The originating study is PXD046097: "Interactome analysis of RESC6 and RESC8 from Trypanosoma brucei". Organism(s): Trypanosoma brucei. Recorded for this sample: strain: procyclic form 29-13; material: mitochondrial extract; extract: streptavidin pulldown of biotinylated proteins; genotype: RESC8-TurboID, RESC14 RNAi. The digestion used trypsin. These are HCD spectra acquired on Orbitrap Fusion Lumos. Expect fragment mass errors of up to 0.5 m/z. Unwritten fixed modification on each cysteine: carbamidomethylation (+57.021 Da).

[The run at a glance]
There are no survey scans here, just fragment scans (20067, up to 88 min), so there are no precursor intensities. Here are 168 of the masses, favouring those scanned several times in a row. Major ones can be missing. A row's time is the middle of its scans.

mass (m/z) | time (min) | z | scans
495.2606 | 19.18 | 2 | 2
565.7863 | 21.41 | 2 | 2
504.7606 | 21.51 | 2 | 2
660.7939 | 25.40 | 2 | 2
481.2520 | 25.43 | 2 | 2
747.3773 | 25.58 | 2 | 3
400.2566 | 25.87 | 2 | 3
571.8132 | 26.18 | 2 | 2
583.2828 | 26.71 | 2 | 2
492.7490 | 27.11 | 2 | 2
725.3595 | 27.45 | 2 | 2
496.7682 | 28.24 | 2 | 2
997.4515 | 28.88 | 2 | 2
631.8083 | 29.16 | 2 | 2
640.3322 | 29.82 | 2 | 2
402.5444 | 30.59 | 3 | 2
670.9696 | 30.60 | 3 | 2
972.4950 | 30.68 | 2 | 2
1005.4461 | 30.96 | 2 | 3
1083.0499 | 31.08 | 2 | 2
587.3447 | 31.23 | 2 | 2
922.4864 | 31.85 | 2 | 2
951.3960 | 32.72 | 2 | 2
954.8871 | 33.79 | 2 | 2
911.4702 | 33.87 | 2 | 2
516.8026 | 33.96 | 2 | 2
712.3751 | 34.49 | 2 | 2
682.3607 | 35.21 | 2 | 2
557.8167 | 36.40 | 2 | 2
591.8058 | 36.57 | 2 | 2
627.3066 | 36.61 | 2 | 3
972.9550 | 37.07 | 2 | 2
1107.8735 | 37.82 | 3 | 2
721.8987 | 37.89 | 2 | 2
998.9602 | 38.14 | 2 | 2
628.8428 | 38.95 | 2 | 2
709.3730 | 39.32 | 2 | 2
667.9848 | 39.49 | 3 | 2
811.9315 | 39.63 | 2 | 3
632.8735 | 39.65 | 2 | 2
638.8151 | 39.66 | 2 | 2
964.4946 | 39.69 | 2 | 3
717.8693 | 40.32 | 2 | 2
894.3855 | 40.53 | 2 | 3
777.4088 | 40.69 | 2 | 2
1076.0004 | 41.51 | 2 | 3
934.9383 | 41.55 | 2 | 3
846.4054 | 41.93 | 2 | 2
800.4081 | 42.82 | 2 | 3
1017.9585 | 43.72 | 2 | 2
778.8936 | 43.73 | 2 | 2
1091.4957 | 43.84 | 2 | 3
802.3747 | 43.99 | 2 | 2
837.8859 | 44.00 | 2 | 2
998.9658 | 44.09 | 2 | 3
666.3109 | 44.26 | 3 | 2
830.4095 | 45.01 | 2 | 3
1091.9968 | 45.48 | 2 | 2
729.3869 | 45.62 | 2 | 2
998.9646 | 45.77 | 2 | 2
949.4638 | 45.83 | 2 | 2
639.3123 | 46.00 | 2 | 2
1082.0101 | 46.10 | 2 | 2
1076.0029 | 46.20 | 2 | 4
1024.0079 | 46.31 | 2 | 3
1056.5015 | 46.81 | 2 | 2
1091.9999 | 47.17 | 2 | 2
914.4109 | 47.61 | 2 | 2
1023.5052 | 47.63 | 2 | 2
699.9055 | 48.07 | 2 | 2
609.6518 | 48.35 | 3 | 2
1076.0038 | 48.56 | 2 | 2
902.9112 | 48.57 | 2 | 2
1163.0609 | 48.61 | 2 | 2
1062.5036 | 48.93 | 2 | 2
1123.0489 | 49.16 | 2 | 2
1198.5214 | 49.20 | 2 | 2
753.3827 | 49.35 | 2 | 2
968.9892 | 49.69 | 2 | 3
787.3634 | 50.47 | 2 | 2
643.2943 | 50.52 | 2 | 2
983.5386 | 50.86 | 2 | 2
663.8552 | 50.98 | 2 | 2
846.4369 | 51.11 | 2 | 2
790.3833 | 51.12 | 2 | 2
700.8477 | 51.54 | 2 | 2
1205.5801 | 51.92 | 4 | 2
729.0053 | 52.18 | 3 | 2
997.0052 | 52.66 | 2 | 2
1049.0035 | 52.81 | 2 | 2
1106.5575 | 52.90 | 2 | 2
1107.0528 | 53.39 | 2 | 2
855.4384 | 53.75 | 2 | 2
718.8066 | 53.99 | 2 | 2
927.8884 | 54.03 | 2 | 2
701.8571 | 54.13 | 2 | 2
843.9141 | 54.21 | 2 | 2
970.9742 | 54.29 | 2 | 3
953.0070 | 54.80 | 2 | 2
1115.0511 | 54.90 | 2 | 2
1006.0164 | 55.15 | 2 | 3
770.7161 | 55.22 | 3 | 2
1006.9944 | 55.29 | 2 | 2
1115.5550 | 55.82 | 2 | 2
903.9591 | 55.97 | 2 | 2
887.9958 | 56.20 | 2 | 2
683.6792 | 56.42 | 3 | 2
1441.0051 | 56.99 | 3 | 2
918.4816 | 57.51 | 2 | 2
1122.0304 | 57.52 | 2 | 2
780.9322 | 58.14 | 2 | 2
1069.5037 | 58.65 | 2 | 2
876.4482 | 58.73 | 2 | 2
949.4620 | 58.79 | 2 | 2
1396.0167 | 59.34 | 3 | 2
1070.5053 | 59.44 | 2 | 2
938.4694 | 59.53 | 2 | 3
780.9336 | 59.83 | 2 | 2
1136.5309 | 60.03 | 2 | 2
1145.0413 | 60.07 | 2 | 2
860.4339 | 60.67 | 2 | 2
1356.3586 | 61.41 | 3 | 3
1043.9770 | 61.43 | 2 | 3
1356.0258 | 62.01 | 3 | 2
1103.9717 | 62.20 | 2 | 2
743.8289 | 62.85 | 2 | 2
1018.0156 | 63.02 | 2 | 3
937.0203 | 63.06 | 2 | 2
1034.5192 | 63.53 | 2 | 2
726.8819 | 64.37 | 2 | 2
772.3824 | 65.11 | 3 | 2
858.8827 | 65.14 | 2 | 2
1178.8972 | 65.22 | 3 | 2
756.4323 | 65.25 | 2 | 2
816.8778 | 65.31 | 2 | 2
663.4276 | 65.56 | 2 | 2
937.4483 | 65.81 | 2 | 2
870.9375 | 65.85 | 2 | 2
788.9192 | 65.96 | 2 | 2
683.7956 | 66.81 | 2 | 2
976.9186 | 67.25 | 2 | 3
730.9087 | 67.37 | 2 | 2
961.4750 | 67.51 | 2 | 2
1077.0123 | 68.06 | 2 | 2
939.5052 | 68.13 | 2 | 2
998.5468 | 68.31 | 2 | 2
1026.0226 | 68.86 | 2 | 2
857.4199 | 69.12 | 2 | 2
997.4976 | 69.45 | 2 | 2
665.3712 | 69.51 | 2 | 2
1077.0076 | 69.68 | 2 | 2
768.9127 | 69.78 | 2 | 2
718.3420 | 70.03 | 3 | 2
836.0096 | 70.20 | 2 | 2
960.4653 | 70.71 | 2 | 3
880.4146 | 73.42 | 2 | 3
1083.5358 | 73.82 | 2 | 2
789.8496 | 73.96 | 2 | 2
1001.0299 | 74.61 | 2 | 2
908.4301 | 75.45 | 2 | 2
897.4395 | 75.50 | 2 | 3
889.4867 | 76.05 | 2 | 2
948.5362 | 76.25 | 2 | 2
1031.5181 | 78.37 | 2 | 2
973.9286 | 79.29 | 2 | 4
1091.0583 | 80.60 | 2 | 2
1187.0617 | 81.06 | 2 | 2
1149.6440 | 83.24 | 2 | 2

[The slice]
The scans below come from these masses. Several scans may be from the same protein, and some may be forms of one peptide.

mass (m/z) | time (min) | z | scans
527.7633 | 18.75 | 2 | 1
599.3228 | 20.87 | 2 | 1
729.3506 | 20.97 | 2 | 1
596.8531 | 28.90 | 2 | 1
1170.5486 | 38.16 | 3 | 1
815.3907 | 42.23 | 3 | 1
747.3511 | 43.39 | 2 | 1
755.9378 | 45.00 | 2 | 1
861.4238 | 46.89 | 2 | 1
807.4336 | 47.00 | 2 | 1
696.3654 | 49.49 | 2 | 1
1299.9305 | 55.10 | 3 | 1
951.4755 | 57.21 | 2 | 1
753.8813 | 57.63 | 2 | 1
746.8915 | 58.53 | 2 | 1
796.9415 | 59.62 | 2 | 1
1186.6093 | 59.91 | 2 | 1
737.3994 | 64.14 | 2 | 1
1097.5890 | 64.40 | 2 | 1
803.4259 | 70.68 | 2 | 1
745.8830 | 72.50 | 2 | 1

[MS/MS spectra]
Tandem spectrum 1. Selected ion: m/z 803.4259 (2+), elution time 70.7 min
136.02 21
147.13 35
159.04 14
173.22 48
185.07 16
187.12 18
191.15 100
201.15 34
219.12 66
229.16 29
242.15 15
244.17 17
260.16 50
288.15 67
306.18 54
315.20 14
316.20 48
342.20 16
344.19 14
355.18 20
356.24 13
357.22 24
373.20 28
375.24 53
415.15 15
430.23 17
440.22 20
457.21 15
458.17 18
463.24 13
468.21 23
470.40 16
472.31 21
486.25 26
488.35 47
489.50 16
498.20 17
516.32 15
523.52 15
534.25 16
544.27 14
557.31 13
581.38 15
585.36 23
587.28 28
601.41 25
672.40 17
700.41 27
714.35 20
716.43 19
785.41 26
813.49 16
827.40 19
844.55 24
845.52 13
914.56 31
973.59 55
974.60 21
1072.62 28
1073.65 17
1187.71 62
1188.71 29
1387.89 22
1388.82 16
Plausible peptides:
1. AFSLDVEQDIIDIK, probability 99%
Source protein: Dynein heavy chain, putative (Tb04.5E12.710, Q580B5)
Fragment ions: [(191.15, "a2"), (288.15, "b3-H2O"), (219.12, "b2"), (1187.71, "y10"), (973.59, "y8"), (306.18, "b3"), (375.24, "y3"), (260.16, "y2"), (488.35, "y4"), (147.13, "y1"), (201.15, "b2-H2O"), (1188.71, "y10 isotope"), (1072.62, "y9"), (601.41, "y5"), (357.22, "y3-H2O"), (844.55, "y7"), (1387.89, "y12"), (974.60, "y8 isotope"), (716.43, "y6"), (1073.65, "y9 isotope"), (489.50, "y4 isotope"), (470.40, "y4-H2O"), (1388.82, "y12 isotope"), (534.25, "b5"), (242.15, "y2-H2O"), (516.32, "b5-H2O"), (845.52, "y7 isotope")]

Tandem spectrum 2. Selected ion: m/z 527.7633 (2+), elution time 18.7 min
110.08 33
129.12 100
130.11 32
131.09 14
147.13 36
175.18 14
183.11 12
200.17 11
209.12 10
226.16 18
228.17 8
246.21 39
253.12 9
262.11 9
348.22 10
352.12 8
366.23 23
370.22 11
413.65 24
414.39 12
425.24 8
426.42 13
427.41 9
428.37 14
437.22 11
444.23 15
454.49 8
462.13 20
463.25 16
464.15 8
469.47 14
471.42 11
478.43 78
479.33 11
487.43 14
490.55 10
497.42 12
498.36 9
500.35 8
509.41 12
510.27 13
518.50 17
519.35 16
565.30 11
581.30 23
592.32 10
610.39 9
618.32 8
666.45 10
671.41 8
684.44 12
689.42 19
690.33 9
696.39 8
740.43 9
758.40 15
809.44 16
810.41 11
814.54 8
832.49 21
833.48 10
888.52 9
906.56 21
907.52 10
Plausible peptides:
1. LDHAQEDVK, probability 99%
Source protein: Dynein heavy chain, putative (Tb04.5E12.710, Q580B5)
Fragment ions: [(129.12, "y1-H2O"), (246.21, "y2"), (147.13, "y1"), (110.08, "immonium H"), (366.23, "b3"), (689.42, "y6"), (809.44, "b7 or y7-NH3"), (437.22, "b4"), (471.42, "y8^2"), (565.30, "b5"), (348.22, "b3-H2O"), (690.33, "y6 isotope"), (228.17, "y2-H2O"), (618.32, "y5"), (671.41, "y6-H2O")]

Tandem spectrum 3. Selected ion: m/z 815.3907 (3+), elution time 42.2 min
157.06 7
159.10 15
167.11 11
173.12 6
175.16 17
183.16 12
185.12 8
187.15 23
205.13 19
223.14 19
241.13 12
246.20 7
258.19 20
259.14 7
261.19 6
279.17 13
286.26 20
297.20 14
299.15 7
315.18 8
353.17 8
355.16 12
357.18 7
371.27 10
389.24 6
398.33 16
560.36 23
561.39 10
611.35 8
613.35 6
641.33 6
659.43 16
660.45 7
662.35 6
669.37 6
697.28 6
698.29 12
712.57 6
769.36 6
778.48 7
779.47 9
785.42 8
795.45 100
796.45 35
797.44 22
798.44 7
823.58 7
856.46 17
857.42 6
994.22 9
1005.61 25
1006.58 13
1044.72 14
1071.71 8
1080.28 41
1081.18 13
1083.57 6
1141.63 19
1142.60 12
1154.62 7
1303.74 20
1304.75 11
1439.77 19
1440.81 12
Plausible peptides:
1. VWATADRPEDPSNPLPSGYSER, probability 99%
Source protein: Dynein heavy chain, putative (Tb04.5E12.710, Q580B5)
Fragment ions: [(795.45, "y7"), (1080.28, "y20^2"), (796.45, "y7 isotope"), (1005.61, "y9"), (560.36, "y10^2"), (286.26, "b2"), (258.19, "a2"), (1303.74, "y12"), (1141.63, "b10"), (1439.77, "b13"), (175.16, "y1"), (398.33, "y7^2"), (159.10, "immonium W"), (1044.72, "y19^2"), (1006.58, "y9 isotope"), (698.29, "y6"), (1440.81, "b13 isotope"), (1142.60, "b10 isotope"), (1304.75, "y12 isotope"), (994.22, "y18^2"), (611.35, "y5"), (778.48, "y7-NH3"), (357.18, "b3")]

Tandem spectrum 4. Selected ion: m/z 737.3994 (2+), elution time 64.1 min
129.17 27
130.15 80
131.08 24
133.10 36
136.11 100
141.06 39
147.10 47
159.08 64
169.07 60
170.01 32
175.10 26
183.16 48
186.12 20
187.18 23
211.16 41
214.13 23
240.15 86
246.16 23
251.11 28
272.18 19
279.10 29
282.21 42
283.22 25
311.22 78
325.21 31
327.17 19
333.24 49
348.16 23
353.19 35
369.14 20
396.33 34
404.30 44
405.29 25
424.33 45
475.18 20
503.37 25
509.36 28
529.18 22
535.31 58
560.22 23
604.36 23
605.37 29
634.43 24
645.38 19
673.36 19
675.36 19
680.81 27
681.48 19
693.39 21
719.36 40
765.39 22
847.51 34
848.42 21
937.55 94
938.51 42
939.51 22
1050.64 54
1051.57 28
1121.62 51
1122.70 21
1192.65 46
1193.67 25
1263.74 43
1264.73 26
Plausible peptides:
1. LPAAALGDMVMASVK, probability 99%
Source protein: 60S ribosomal protein L23, putative (Tb09.211.2630, Q38DP2)
Fragment ions: [(937.55, "y9"), (535.31, "y5"), (1050.64, "y10"), (1121.62, "y11"), (333.24, "y3"), (183.16, "a2"), (147.10, "y1"), (1192.65, "y12"), (424.33, "b5"), (404.30, "y4"), (1263.74, "y13"), (938.51, "y9 isotope"), (282.21, "b3"), (211.16, "b2"), (353.19, "b4"), (396.33, "a5"), (1051.57, "y10 isotope"), (509.36, "a6"), (680.81, "y14^2"), (129.17, "y1-H2O"), (1264.73, "y13 isotope"), (1193.67, "y12 isotope"), (634.43, "y6"), (246.16, "y2"), (765.39, "y7"), (1122.70, "y11 isotope")]

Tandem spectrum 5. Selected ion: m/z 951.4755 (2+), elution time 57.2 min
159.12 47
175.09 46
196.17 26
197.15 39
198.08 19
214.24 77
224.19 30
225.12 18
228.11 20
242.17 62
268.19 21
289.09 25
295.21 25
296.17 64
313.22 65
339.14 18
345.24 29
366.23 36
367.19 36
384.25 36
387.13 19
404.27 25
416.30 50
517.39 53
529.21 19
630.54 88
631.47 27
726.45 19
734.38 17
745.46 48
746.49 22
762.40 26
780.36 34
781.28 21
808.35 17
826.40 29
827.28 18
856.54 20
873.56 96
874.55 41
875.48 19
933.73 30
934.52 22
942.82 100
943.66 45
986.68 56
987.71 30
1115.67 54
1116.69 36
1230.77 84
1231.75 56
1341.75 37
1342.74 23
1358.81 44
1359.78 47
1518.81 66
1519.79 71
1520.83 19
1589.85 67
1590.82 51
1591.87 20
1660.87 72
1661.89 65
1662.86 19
Plausible peptides:
1. QLAACQDEIQDLTAGLR, probability 99%
Source protein: Dynein heavy chain, putative (Tb04.5E12.710, Q580B5)
Fragment ions: [(942.82, "precursor-H2O^2"), (873.56, "y8"), (630.54, "y6"), (1230.77, "y11"), (214.24, "a2"), (1660.87, "y15"), (1519.79, "y13 isotope"), (1589.85, "y14"), (1518.81, "y13"), (313.22, "b3"), (1661.89, "y15 isotope"), (296.17, "b3-NH3"), (242.17, "b2"), (1231.75, "y11 isotope"), (986.68, "y9"), (1115.67, "y10"), (517.39, "y5"), (1590.82, "y14 isotope"), (416.30, "y4"), (745.46, "y7"), (175.09, "y1"), (1358.81, "y12"), (874.55, "y8 isotope"), (367.19, "b4-NH3"), (366.23, "b4-H2O"), (1116.69, "y10 isotope"), (384.25, "b4"), (224.19, "b2-H2O"), (987.71, "y9 isotope"), (345.24, "y3"), (631.47, "y6 isotope"), (295.21, "b3-H2O"), (746.49, "y7 isotope"), (856.54, "y8-NH3")]

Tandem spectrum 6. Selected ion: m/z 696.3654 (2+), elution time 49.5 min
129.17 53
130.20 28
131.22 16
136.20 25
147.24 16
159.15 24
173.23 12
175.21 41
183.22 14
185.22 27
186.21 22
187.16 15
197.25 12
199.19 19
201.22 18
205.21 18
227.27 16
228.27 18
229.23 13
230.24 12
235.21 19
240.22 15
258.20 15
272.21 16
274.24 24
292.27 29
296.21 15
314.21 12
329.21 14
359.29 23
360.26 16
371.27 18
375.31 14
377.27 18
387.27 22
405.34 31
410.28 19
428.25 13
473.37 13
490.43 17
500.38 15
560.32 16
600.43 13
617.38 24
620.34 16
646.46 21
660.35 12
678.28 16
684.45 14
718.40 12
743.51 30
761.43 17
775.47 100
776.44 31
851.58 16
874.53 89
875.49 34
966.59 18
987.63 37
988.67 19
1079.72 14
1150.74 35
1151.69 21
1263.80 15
Plausible peptides:
1. FGSLLVGTPDTER, probability 99%
Source protein: Dynein heavy chain, putative (Tb04.5E12.710, Q580B5)
Fragment ions: [(775.47, "y7"), (874.53, "y8"), (175.21, "y1"), (987.63, "y9"), (875.49, "y8 isotope"), (776.44, "y7 isotope"), (405.34, "y3 or b4"), (292.27, "b3"), (274.24, "b3-H2O"), (617.38, "y5"), (387.27, "b4-H2O or y3-H2O"), (646.46, "a7"), (988.67, "y9 isotope"), (377.27, "a4"), (205.21, "b2"), (490.43, "a5"), (500.38, "b5-H2O"), (718.40, "y6")]

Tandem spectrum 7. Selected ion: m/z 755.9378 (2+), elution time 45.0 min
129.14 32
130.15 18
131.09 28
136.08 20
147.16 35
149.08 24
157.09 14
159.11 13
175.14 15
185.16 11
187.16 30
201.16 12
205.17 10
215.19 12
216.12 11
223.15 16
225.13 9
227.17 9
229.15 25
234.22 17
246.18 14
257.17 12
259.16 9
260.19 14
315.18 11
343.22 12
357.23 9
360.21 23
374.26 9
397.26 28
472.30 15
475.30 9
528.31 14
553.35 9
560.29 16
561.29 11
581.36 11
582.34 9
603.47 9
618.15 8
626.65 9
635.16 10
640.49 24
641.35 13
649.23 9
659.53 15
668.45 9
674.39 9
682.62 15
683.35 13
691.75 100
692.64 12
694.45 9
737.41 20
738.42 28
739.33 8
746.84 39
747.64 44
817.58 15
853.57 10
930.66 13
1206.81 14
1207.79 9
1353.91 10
Plausible peptides:
1. TIQTHLSALATNIK, probability 99%
Source protein: Dynein heavy chain, putative (Tb04.5E12.710, Q580B5)
Fragment ions: [(746.84, "precursor-H2O^2"), (147.16, "y1"), (129.14, "y1-H2O"), (187.16, "a2"), (659.53, "y6"), (817.58, "y8"), (528.31, "y5-H2O"), (260.19, "y2"), (930.66, "y9"), (343.22, "b3"), (215.19, "b2"), (315.18, "a3"), (581.36, "b5"), (694.45, "b6"), (649.23, "y12^2"), (374.26, "y3"), (475.30, "y4"), (553.35, "a5")]

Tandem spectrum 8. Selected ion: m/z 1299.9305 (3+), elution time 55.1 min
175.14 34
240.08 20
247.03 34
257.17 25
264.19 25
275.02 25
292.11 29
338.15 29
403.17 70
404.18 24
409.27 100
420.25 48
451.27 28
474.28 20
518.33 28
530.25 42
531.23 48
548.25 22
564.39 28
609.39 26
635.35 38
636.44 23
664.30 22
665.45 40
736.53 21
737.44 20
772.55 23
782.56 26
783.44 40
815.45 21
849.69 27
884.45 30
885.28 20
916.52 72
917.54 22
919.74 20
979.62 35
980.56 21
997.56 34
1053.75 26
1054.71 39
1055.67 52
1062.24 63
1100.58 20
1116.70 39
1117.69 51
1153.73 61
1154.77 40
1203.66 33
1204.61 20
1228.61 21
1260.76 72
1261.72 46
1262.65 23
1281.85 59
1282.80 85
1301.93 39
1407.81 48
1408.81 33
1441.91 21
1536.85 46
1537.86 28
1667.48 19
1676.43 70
Plausible peptides:
1. QYQQPLGSDGCGVQEQPTDCIEFGSSLGSYSLPHR, probability 90%
Source protein: Monooxygenase, putative (Tb07.10C21.130, Q582J7)
Fragment ions: [(409.27, "y3"), (916.52, "y8"), (1260.76, "y12"), (1062.24, "y19^2"), (1407.81, "y13"), (420.25, "b3"), (1536.85, "y14"), (1261.72, "y12 isotope"), (1116.70, "y10"), (175.14, "y1"), (1408.81, "y13 isotope"), (1203.66, "y11"), (292.11, "b2"), (1537.86, "y14 isotope"), (609.39, "y5"), (264.19, "a2"), (772.55, "y6"), (917.54, "y8 isotope"), (548.25, "b4"), (815.45, "b7"), (1204.61, "y11 isotope")]

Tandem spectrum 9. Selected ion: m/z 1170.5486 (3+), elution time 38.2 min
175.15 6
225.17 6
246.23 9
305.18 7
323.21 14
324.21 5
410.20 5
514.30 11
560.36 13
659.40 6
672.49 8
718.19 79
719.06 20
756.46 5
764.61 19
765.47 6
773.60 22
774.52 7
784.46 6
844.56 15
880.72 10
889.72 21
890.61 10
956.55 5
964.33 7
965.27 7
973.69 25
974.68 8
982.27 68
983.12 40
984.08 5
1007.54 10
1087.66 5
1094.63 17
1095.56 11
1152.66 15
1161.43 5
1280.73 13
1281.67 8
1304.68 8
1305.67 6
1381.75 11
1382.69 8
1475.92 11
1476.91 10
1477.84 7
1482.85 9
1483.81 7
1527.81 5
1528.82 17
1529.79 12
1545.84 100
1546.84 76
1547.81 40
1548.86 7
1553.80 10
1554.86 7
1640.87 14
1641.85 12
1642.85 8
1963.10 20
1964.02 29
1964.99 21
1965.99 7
Plausible peptides: no confident match

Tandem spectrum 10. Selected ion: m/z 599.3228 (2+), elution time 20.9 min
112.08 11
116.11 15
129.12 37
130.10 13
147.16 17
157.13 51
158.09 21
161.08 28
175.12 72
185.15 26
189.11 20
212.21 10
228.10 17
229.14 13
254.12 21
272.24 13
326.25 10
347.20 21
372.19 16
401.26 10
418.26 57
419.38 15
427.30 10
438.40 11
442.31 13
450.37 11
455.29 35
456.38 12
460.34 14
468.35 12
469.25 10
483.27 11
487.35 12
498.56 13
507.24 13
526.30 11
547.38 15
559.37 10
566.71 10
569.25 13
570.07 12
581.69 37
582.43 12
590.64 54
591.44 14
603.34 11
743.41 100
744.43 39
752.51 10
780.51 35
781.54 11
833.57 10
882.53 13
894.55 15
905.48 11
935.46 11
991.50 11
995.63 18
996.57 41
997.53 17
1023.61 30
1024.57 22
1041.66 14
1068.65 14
Plausible peptides:
1. AINRPVEGGER, probability 99%
Source protein: Dynein heavy chain, putative (Tb04.5E12.710, Q580B5)
Fragment ions: [(743.41, "y7"), (175.12, "y1"), (418.26, "y4"), (590.64, "precursor-H2O^2"), (157.13, "a2"), (996.57, "y9-NH3"), (744.43, "y7 isotope"), (455.29, "b4"), (780.51, "b7"), (1023.61, "b10"), (185.15, "b2"), (1024.57, "b10 isotope"), (997.53, "y9-NH3 isotope"), (372.19, "y7^2"), (419.38, "y4 isotope"), (547.38, "y5"), (894.55, "b9"), (507.24, "y9^2"), (456.38, "b4 isotope"), (781.54, "b7 isotope"), (450.37, "y8^2"), (401.26, "y4-NH3"), (752.51, "a7"), (427.30, "a4")]

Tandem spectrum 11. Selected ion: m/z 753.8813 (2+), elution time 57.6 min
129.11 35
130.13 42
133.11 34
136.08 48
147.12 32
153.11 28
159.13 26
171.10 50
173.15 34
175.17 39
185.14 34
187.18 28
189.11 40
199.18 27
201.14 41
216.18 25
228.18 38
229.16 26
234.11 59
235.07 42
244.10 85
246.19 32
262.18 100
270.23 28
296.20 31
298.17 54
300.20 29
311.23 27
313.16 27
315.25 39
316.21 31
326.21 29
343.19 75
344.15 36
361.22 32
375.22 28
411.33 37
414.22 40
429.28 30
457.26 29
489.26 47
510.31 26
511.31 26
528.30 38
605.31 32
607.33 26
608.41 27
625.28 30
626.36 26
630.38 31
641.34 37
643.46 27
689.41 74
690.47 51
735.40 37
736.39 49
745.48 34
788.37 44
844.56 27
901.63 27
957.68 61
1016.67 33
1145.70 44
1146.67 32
Plausible peptides:
1. SM[+15.9949]ESVLVDALAEAR, probability 90%
2. CTVEDLVSLNIDK selected as M+1, probability 5%
The evidence is split between these peptides.
Source protein: Aldehyde dehydrogenase (Tb06.5F5.780, Q583M9)
Fragment ions for the leading candidate: [(957.68, "y9"), (175.17, "y1"), (228.18, "y2-H2O"), (745.48, "y7"), (246.19, "y2"), (630.38, "y6"), (429.28, "y4-NH3"), (375.22, "y3"), (844.56, "y8")]

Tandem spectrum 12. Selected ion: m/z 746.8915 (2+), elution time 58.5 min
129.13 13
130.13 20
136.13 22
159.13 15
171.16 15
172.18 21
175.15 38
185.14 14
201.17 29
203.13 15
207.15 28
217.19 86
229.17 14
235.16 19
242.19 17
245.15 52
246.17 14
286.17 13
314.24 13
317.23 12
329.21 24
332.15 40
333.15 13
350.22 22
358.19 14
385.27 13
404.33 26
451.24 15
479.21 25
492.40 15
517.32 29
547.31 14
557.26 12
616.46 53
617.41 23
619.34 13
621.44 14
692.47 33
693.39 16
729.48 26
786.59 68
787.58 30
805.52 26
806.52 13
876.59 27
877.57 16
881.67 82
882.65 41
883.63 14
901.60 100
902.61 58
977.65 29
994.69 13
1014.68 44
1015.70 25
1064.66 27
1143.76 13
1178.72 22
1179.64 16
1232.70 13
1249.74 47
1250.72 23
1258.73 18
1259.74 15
Plausible peptides:
1. FSDEIDGIVLSAAR, probability 99%
Source protein: Dynein heavy chain, putative (Tb04.5E12.710, Q580B5)
Fragment ions: [(901.60, "y9"), (217.19, "b2-H2O"), (786.59, "y8"), (902.61, "y9 isotope"), (616.46, "y6"), (1014.68, "y10"), (332.15, "b3-H2O"), (175.15, "y1"), (787.58, "y8 isotope"), (517.32, "y5"), (207.15, "a2"), (404.33, "y4"), (729.48, "y7"), (1015.70, "y10 isotope"), (479.21, "b4"), (617.41, "y6 isotope"), (350.22, "b3"), (235.16, "b2"), (1258.73, "y12"), (1259.74, "y12 isotope"), (451.24, "a4"), (229.17, "y2-NH3"), (1143.76, "y11"), (317.23, "y3")]

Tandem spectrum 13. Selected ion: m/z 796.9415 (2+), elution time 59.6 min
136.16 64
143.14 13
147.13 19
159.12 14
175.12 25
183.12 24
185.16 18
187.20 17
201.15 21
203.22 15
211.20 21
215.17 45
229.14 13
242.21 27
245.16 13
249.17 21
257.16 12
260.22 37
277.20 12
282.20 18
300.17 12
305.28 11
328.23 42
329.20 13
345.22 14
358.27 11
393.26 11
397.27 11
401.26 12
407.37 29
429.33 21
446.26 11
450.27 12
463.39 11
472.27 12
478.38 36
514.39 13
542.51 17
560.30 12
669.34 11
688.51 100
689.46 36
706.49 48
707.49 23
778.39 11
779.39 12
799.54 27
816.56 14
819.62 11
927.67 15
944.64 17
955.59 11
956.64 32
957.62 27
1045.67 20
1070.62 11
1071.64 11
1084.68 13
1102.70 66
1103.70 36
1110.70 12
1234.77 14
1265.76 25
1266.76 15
Plausible peptides:
1. VDLYGTQQPIAFLK, probability 99%
Source protein: Dynein heavy chain, putative (Tb04.5E12.710, Q580B5)
Fragment ions: [(688.51, "y6"), (1102.70, "y10"), (136.16, "immonium Y"), (215.17, "b2"), (328.23, "b3"), (260.22, "y2"), (478.38, "y4"), (689.46, "y6 isotope"), (1103.70, "y10 isotope"), (407.37, "y3"), (799.54, "y7-NH3"), (242.21, "y2-H2O"), (1265.76, "y11"), (1045.67, "y9"), (147.13, "y1"), (187.20, "a2"), (944.64, "y8"), (1266.76, "y11 isotope"), (816.56, "y7"), (1084.68, "y10-H2O"), (300.17, "a3"), (463.39, "a4")]

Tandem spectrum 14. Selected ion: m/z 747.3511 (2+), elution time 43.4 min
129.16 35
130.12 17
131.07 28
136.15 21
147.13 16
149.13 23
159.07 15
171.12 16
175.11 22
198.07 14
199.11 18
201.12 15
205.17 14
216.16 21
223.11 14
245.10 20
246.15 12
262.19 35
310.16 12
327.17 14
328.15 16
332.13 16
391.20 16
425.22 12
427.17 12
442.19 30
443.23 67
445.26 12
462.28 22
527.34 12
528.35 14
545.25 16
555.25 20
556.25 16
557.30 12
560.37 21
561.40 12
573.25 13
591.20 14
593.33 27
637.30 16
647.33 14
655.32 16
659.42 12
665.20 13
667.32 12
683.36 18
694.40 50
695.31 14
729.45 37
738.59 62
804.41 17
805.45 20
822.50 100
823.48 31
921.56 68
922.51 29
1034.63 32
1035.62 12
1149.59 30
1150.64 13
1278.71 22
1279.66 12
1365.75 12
Plausible peptides:
1. QSEDLVQTMAESR, probability 99%
Source protein: Dynein heavy chain, putative (Tb04.5E12.710, Q580B5)
Fragment ions: [(822.50, "y7"), (921.56, "y8"), (443.23, "b4-NH3"), (738.59, "precursor-H2O^2"), (694.40, "y6"), (262.19, "y2"), (1034.63, "y9"), (823.48, "y7 isotope"), (442.19, "b4-H2O"), (1149.59, "y10"), (922.51, "y8 isotope"), (593.33, "y5"), (1278.71, "y11"), (175.11, "y1"), (462.28, "y4"), (216.16, "b2"), (805.45, "y7-NH3"), (555.25, "b5-H2O"), (199.11, "b2-NH3"), (683.36, "y12^2"), (804.41, "y7-H2O"), (655.32, "b6-NH3"), (328.15, "b3-NH3"), (391.20, "y3"), (545.25, "a5"), (327.17, "b3-H2O"), (695.31, "y6 isotope"), (198.07, "b2-H2O"), (1150.64, "y10 isotope"), (573.25, "b5"), (1035.62, "y9 isotope"), (445.26, "y4-NH3"), (1279.66, "y11 isotope"), (1365.75, "y12")]

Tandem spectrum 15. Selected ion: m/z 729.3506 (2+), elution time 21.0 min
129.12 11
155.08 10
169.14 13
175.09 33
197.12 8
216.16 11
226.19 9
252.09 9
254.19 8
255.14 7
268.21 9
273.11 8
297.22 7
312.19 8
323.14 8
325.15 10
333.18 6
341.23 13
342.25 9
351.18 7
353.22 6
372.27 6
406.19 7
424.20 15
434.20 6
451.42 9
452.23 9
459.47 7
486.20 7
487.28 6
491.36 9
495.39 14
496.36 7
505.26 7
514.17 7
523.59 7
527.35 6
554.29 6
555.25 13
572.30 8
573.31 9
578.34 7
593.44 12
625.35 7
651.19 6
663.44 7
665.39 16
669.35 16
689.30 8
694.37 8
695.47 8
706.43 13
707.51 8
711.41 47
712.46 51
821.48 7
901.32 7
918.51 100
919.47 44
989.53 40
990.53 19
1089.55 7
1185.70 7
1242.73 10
Plausible peptides:
1. TNGPVAPDQSSQEK, probability 99%
Source protein: Monooxygenase, putative (Tb07.10C21.130, Q582J7)
Fragment ions: [(918.51, "y8"), (919.47, "y8 isotope"), (989.53, "y9"), (990.53, "y9 isotope"), (495.39, "y9^2"), (706.43, "y6"), (593.44, "y11^2"), (129.12, "y1-H2O"), (216.16, "b2"), (1242.73, "y12"), (491.36, "y4"), (452.23, "b5-NH3"), (689.30, "y6-NH3"), (273.11, "b3"), (821.48, "y7"), (1185.70, "y11"), (578.34, "y5"), (353.22, "b4-NH3")]

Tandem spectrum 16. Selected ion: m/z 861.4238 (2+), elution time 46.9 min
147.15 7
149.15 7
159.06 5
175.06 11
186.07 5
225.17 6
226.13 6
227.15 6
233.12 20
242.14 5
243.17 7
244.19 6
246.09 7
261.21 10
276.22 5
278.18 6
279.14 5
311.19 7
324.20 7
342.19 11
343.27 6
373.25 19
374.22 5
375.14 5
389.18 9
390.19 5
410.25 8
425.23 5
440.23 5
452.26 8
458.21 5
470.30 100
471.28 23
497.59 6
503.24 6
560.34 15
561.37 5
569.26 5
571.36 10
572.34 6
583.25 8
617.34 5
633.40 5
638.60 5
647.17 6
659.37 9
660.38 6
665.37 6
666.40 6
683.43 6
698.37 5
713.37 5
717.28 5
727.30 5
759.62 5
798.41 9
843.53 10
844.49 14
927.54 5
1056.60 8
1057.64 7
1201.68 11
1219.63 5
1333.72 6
Plausible peptides:
1. FLQNYEENLTPPEK, probability 99%
Source protein: Transmembrane protein (Tb11.01.8500, Q381B1)
Fragment ions: [(470.30, "y4"), (471.28, "y4 isotope"), (233.12, "a2"), (373.25, "y3"), (1201.68, "y10-H2O"), (261.21, "b2"), (571.36, "y5"), (389.18, "b3"), (798.41, "y7"), (452.26, "y4-H2O"), (1056.60, "y9"), (243.17, "b2-H2O"), (147.15, "y1"), (1057.64, "y9 isotope"), (503.24, "b4"), (1333.72, "y11"), (276.22, "y2"), (927.54, "y8"), (1219.63, "y10"), (374.22, "y3 isotope")]

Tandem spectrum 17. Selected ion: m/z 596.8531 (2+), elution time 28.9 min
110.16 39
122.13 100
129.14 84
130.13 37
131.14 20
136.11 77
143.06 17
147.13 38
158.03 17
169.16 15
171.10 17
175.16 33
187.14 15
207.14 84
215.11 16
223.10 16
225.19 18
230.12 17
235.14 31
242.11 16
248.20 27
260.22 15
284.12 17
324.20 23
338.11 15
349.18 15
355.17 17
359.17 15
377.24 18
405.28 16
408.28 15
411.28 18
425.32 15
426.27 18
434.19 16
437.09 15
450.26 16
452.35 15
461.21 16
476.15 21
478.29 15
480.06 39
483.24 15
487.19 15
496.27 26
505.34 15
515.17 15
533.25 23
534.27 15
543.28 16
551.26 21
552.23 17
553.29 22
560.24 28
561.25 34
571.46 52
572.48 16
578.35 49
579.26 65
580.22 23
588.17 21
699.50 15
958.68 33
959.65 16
Plausible peptides:
1. AYSTAKPLLTK, probability 99%
Source protein: Dynein heavy chain, putative (Tb04.5E12.710, Q580B5)
Fragment ions: [(129.14, "y1-H2O"), (207.14, "a2"), (136.11, "immonium Y"), (571.46, "y5"), (480.06, "y9^2"), (147.13, "y1"), (561.25, "y10^2"), (958.68, "y9"), (235.14, "b2"), (248.20, "y2"), (588.17, "precursor-H2O^2"), (476.15, "b5-H2O"), (959.65, "y9 isotope"), (572.48, "y5 isotope"), (405.28, "b4-H2O"), (699.50, "y6")]

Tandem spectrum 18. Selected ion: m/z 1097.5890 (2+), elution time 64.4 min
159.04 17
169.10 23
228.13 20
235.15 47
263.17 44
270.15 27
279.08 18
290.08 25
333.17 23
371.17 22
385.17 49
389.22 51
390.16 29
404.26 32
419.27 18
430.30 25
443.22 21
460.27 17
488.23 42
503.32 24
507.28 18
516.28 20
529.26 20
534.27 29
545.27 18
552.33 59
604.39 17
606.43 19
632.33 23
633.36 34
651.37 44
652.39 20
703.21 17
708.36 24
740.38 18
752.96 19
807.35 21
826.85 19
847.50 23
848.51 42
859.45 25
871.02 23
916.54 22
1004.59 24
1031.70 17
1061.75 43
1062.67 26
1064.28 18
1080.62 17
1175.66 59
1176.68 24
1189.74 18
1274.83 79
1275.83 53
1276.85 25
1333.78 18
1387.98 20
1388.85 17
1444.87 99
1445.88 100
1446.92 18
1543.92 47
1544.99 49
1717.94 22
Plausible peptides:
1. YVSSDVVGIVNGGVSETTAVLK, probability 99%
Source protein: Aldehyde dehydrogenase (Tb06.5F5.780, Q583M9)
Fragment ions: [(1445.88, "y15 isotope"), (1444.87, "y15"), (1274.83, "y13"), (552.33, "b5"), (1175.66, "y12"), (1275.83, "y13 isotope"), (1543.92, "y16"), (235.15, "a2"), (263.17, "b2"), (651.37, "b6"), (1061.75, "y11"), (848.51, "y8"), (633.36, "b6-H2O"), (534.27, "b5-H2O"), (1062.67, "y11 isotope"), (430.30, "y4"), (1176.68, "y12 isotope"), (1004.59, "y10"), (333.17, "b3-NH3"), (632.33, "y6"), (807.35, "b8"), (1387.98, "y14"), (652.39, "b6 isotope"), (419.27, "b4-H2O"), (1388.85, "y14 isotope")]

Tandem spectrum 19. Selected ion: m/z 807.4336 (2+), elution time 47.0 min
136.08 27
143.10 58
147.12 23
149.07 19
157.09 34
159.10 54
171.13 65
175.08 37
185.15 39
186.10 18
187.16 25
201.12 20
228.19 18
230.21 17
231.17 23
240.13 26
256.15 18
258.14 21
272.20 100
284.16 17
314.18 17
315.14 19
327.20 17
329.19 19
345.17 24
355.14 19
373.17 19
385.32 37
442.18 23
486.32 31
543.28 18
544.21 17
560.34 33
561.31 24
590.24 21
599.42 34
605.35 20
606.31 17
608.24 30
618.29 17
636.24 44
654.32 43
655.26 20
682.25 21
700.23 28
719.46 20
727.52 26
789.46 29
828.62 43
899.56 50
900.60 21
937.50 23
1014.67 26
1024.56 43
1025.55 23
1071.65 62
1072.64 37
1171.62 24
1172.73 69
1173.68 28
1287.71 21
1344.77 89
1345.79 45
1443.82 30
Plausible peptides:
1. AVVGDTGDATQLTIPR, probability 99%
Source protein: Pentacotripeptide-repeat region of PRORP domain-containing protein (Tb11.02.5120, Q384U4)
Fragment ions: [(272.20, "y2"), (1344.77, "y13"), (1172.73, "y11"), (171.13, "b2"), (1071.65, "y10"), (143.10, "a2"), (899.56, "y8"), (1345.79, "y13 isotope"), (828.62, "y7"), (1072.64, "y10 isotope"), (175.08, "y1"), (385.32, "y3"), (599.42, "y5"), (157.09, "y1-H2O"), (486.32, "y4"), (1443.82, "y14"), (1173.68, "y11 isotope"), (727.52, "y6"), (1014.67, "y9"), (442.18, "b5"), (1287.71, "y12"), (900.60, "y8 isotope"), (543.28, "b6"), (327.20, "b4")]

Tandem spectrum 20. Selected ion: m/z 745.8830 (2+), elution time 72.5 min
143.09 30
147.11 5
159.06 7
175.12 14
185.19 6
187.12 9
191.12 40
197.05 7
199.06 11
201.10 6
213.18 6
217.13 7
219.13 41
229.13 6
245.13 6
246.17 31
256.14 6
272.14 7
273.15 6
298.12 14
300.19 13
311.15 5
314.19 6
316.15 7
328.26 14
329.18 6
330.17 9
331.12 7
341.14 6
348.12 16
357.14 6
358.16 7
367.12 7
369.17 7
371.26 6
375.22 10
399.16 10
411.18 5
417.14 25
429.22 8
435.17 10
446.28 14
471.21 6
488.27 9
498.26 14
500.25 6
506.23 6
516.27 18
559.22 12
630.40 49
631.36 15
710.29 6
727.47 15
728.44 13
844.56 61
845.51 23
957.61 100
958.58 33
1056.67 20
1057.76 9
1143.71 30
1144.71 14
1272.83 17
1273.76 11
Against scan 11, the neutral mass is about 16.00 Da lighter. Recurring here: that scan's y1, y2, y3, y6, y8 and y9.
Plausible peptides:
1. SMESVLVDALAEAR, probability 99%
Source protein: Aldehyde dehydrogenase (Tb06.5F5.780, Q583M9)
Fragment ions: [(957.61, "y9"), (844.56, "y8"), (630.40, "y6"), (219.13, "b2"), (191.12, "a2"), (958.58, "y9 isotope"), (246.17, "y2"), (1143.71, "y11"), (417.14, "b4-H2O"), (845.51, "y8 isotope"), (1056.67, "y10"), (516.27, "b5-H2O"), (1272.83, "y12"), (348.12, "b3"), (727.47, "y7-H2O"), (631.36, "y6 isotope"), (446.28, "y4"), (1144.71, "y11 isotope"), (175.12, "y1"), (559.22, "y5"), (1273.76, "y12 isotope"), (435.17, "b4"), (375.22, "y3"), (330.17, "b3-H2O"), (1057.76, "y10 isotope"), (429.22, "y4-NH3"), (358.16, "y3-NH3"), (357.14, "y3-H2O"), (229.13, "y2-NH3"), (506.23, "a5"), (201.10, "b2-H2O")]

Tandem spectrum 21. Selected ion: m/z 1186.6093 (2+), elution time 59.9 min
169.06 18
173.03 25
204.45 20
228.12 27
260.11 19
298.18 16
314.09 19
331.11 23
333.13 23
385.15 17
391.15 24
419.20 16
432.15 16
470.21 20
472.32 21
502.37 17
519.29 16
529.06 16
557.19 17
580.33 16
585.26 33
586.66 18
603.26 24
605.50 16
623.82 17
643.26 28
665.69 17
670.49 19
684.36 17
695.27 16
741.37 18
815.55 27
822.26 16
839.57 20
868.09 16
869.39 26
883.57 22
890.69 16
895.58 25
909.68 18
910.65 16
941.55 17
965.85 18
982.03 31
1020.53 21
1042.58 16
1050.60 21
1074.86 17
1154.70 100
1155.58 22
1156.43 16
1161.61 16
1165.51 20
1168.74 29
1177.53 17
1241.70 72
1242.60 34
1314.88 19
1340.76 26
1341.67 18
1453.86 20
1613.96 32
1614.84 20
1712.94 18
Plausible peptides:
1. SSSTSPIVCIVSPGANPTDEIIK, probability 90%
Source protein: Dynein heavy chain, putative (Tb04.5E12.710, Q580B5)
Fragment ions: [(1154.70, "y11"), (1241.70, "y12"), (1242.60, "y12 isotope"), (1613.96, "y15"), (815.55, "y7"), (1340.76, "y13"), (1155.58, "y11 isotope"), (1614.84, "y15 isotope"), (1453.86, "y14"), (1712.94, "y16"), (1341.67, "y13 isotope"), (741.37, "b8-H2O"), (1177.53, "precursor-H2O^2"), (502.37, "y4"), (519.29, "a6"), (432.15, "b5-H2O")]

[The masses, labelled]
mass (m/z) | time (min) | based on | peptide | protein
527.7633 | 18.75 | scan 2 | LDHAQEDVK | Tb04.5E12.710
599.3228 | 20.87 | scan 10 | AINRPVEGGER | Tb04.5E12.710
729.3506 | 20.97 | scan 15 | TNGPVAPDQSSQEK | Tb07.10C21.130
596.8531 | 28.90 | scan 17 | AYSTAKPLLTK | Tb04.5E12.710
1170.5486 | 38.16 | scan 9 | unlabelled | -
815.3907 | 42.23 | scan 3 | VWATADRPEDPSNPLPSGYSER | Tb04.5E12.710
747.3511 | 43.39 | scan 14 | QSEDLVQTMAESR | Tb04.5E12.710
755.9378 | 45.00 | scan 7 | TIQTHLSALATNIK | Tb04.5E12.710
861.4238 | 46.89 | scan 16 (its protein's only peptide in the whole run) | FLQNYEENLTPPEK | Transmembrane protein (Q381B1) (rests on one peptide)
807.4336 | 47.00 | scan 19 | AVVGDTGDATQLTIPR | Pentacotripeptide-repeat region of PRORP domain-containing protein (Q384U4)
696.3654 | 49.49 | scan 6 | FGSLLVGTPDTER | Tb04.5E12.710
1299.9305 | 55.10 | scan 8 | QYQQPLGSDGCGVQEQPTDCIEFGSSLGSYSLPHR | Tb07.10C21.130
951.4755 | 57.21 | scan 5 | QLAACQDEIQDLTAGLR | Tb04.5E12.710
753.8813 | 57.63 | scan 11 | SM[+15.9949]ESVLVDALAEAR | Tb06.5F5.780
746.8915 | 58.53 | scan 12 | FSDEIDGIVLSAAR | Tb04.5E12.710
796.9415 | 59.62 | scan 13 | VDLYGTQQPIAFLK | Tb04.5E12.710
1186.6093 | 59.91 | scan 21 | SSSTSPIVCIVSPGANPTDEIIK | Tb04.5E12.710
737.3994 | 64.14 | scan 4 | LPAAALGDMVMASVK | 60S ribosomal protein L23, putative (Q38DP2)
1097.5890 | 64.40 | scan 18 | YVSSDVVGIVNGGVSETTAVLK | Tb06.5F5.780
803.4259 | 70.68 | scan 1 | AFSLDVEQDIIDIK | Tb04.5E12.710
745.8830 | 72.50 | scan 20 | SMESVLVDALAEAR | Tb06.5F5.780

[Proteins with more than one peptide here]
- Scans 1, 2, 3, 5, 6, 7, 10, 12, 13, 14, 17 and 21: 12 peptides of Dynein heavy chain, putative (Tb04.5E12.710, Q580B5). These scans cover residues 741-751, 900-913, 1039-1052, 1299-1312, 2095-2105, 2351-2363, 2468-2481, 2995-3003, 3216-3232, 3529-3541, 3759-3780 and 3831-3853 of its 4448 residues.
- Scans 8 and 15: 2 peptides of Monooxygenase, putative (Tb07.10C21.130, Q582J7). These scans cover residues 127-140 and 193-227 of its 515 residues.
- Scans 11, 18 and 20: 2 peptides of Aldehyde dehydrogenase (Tb06.5F5.780, Q583M9). These scans cover residues 167-188 and 267-280 of its 543 residues.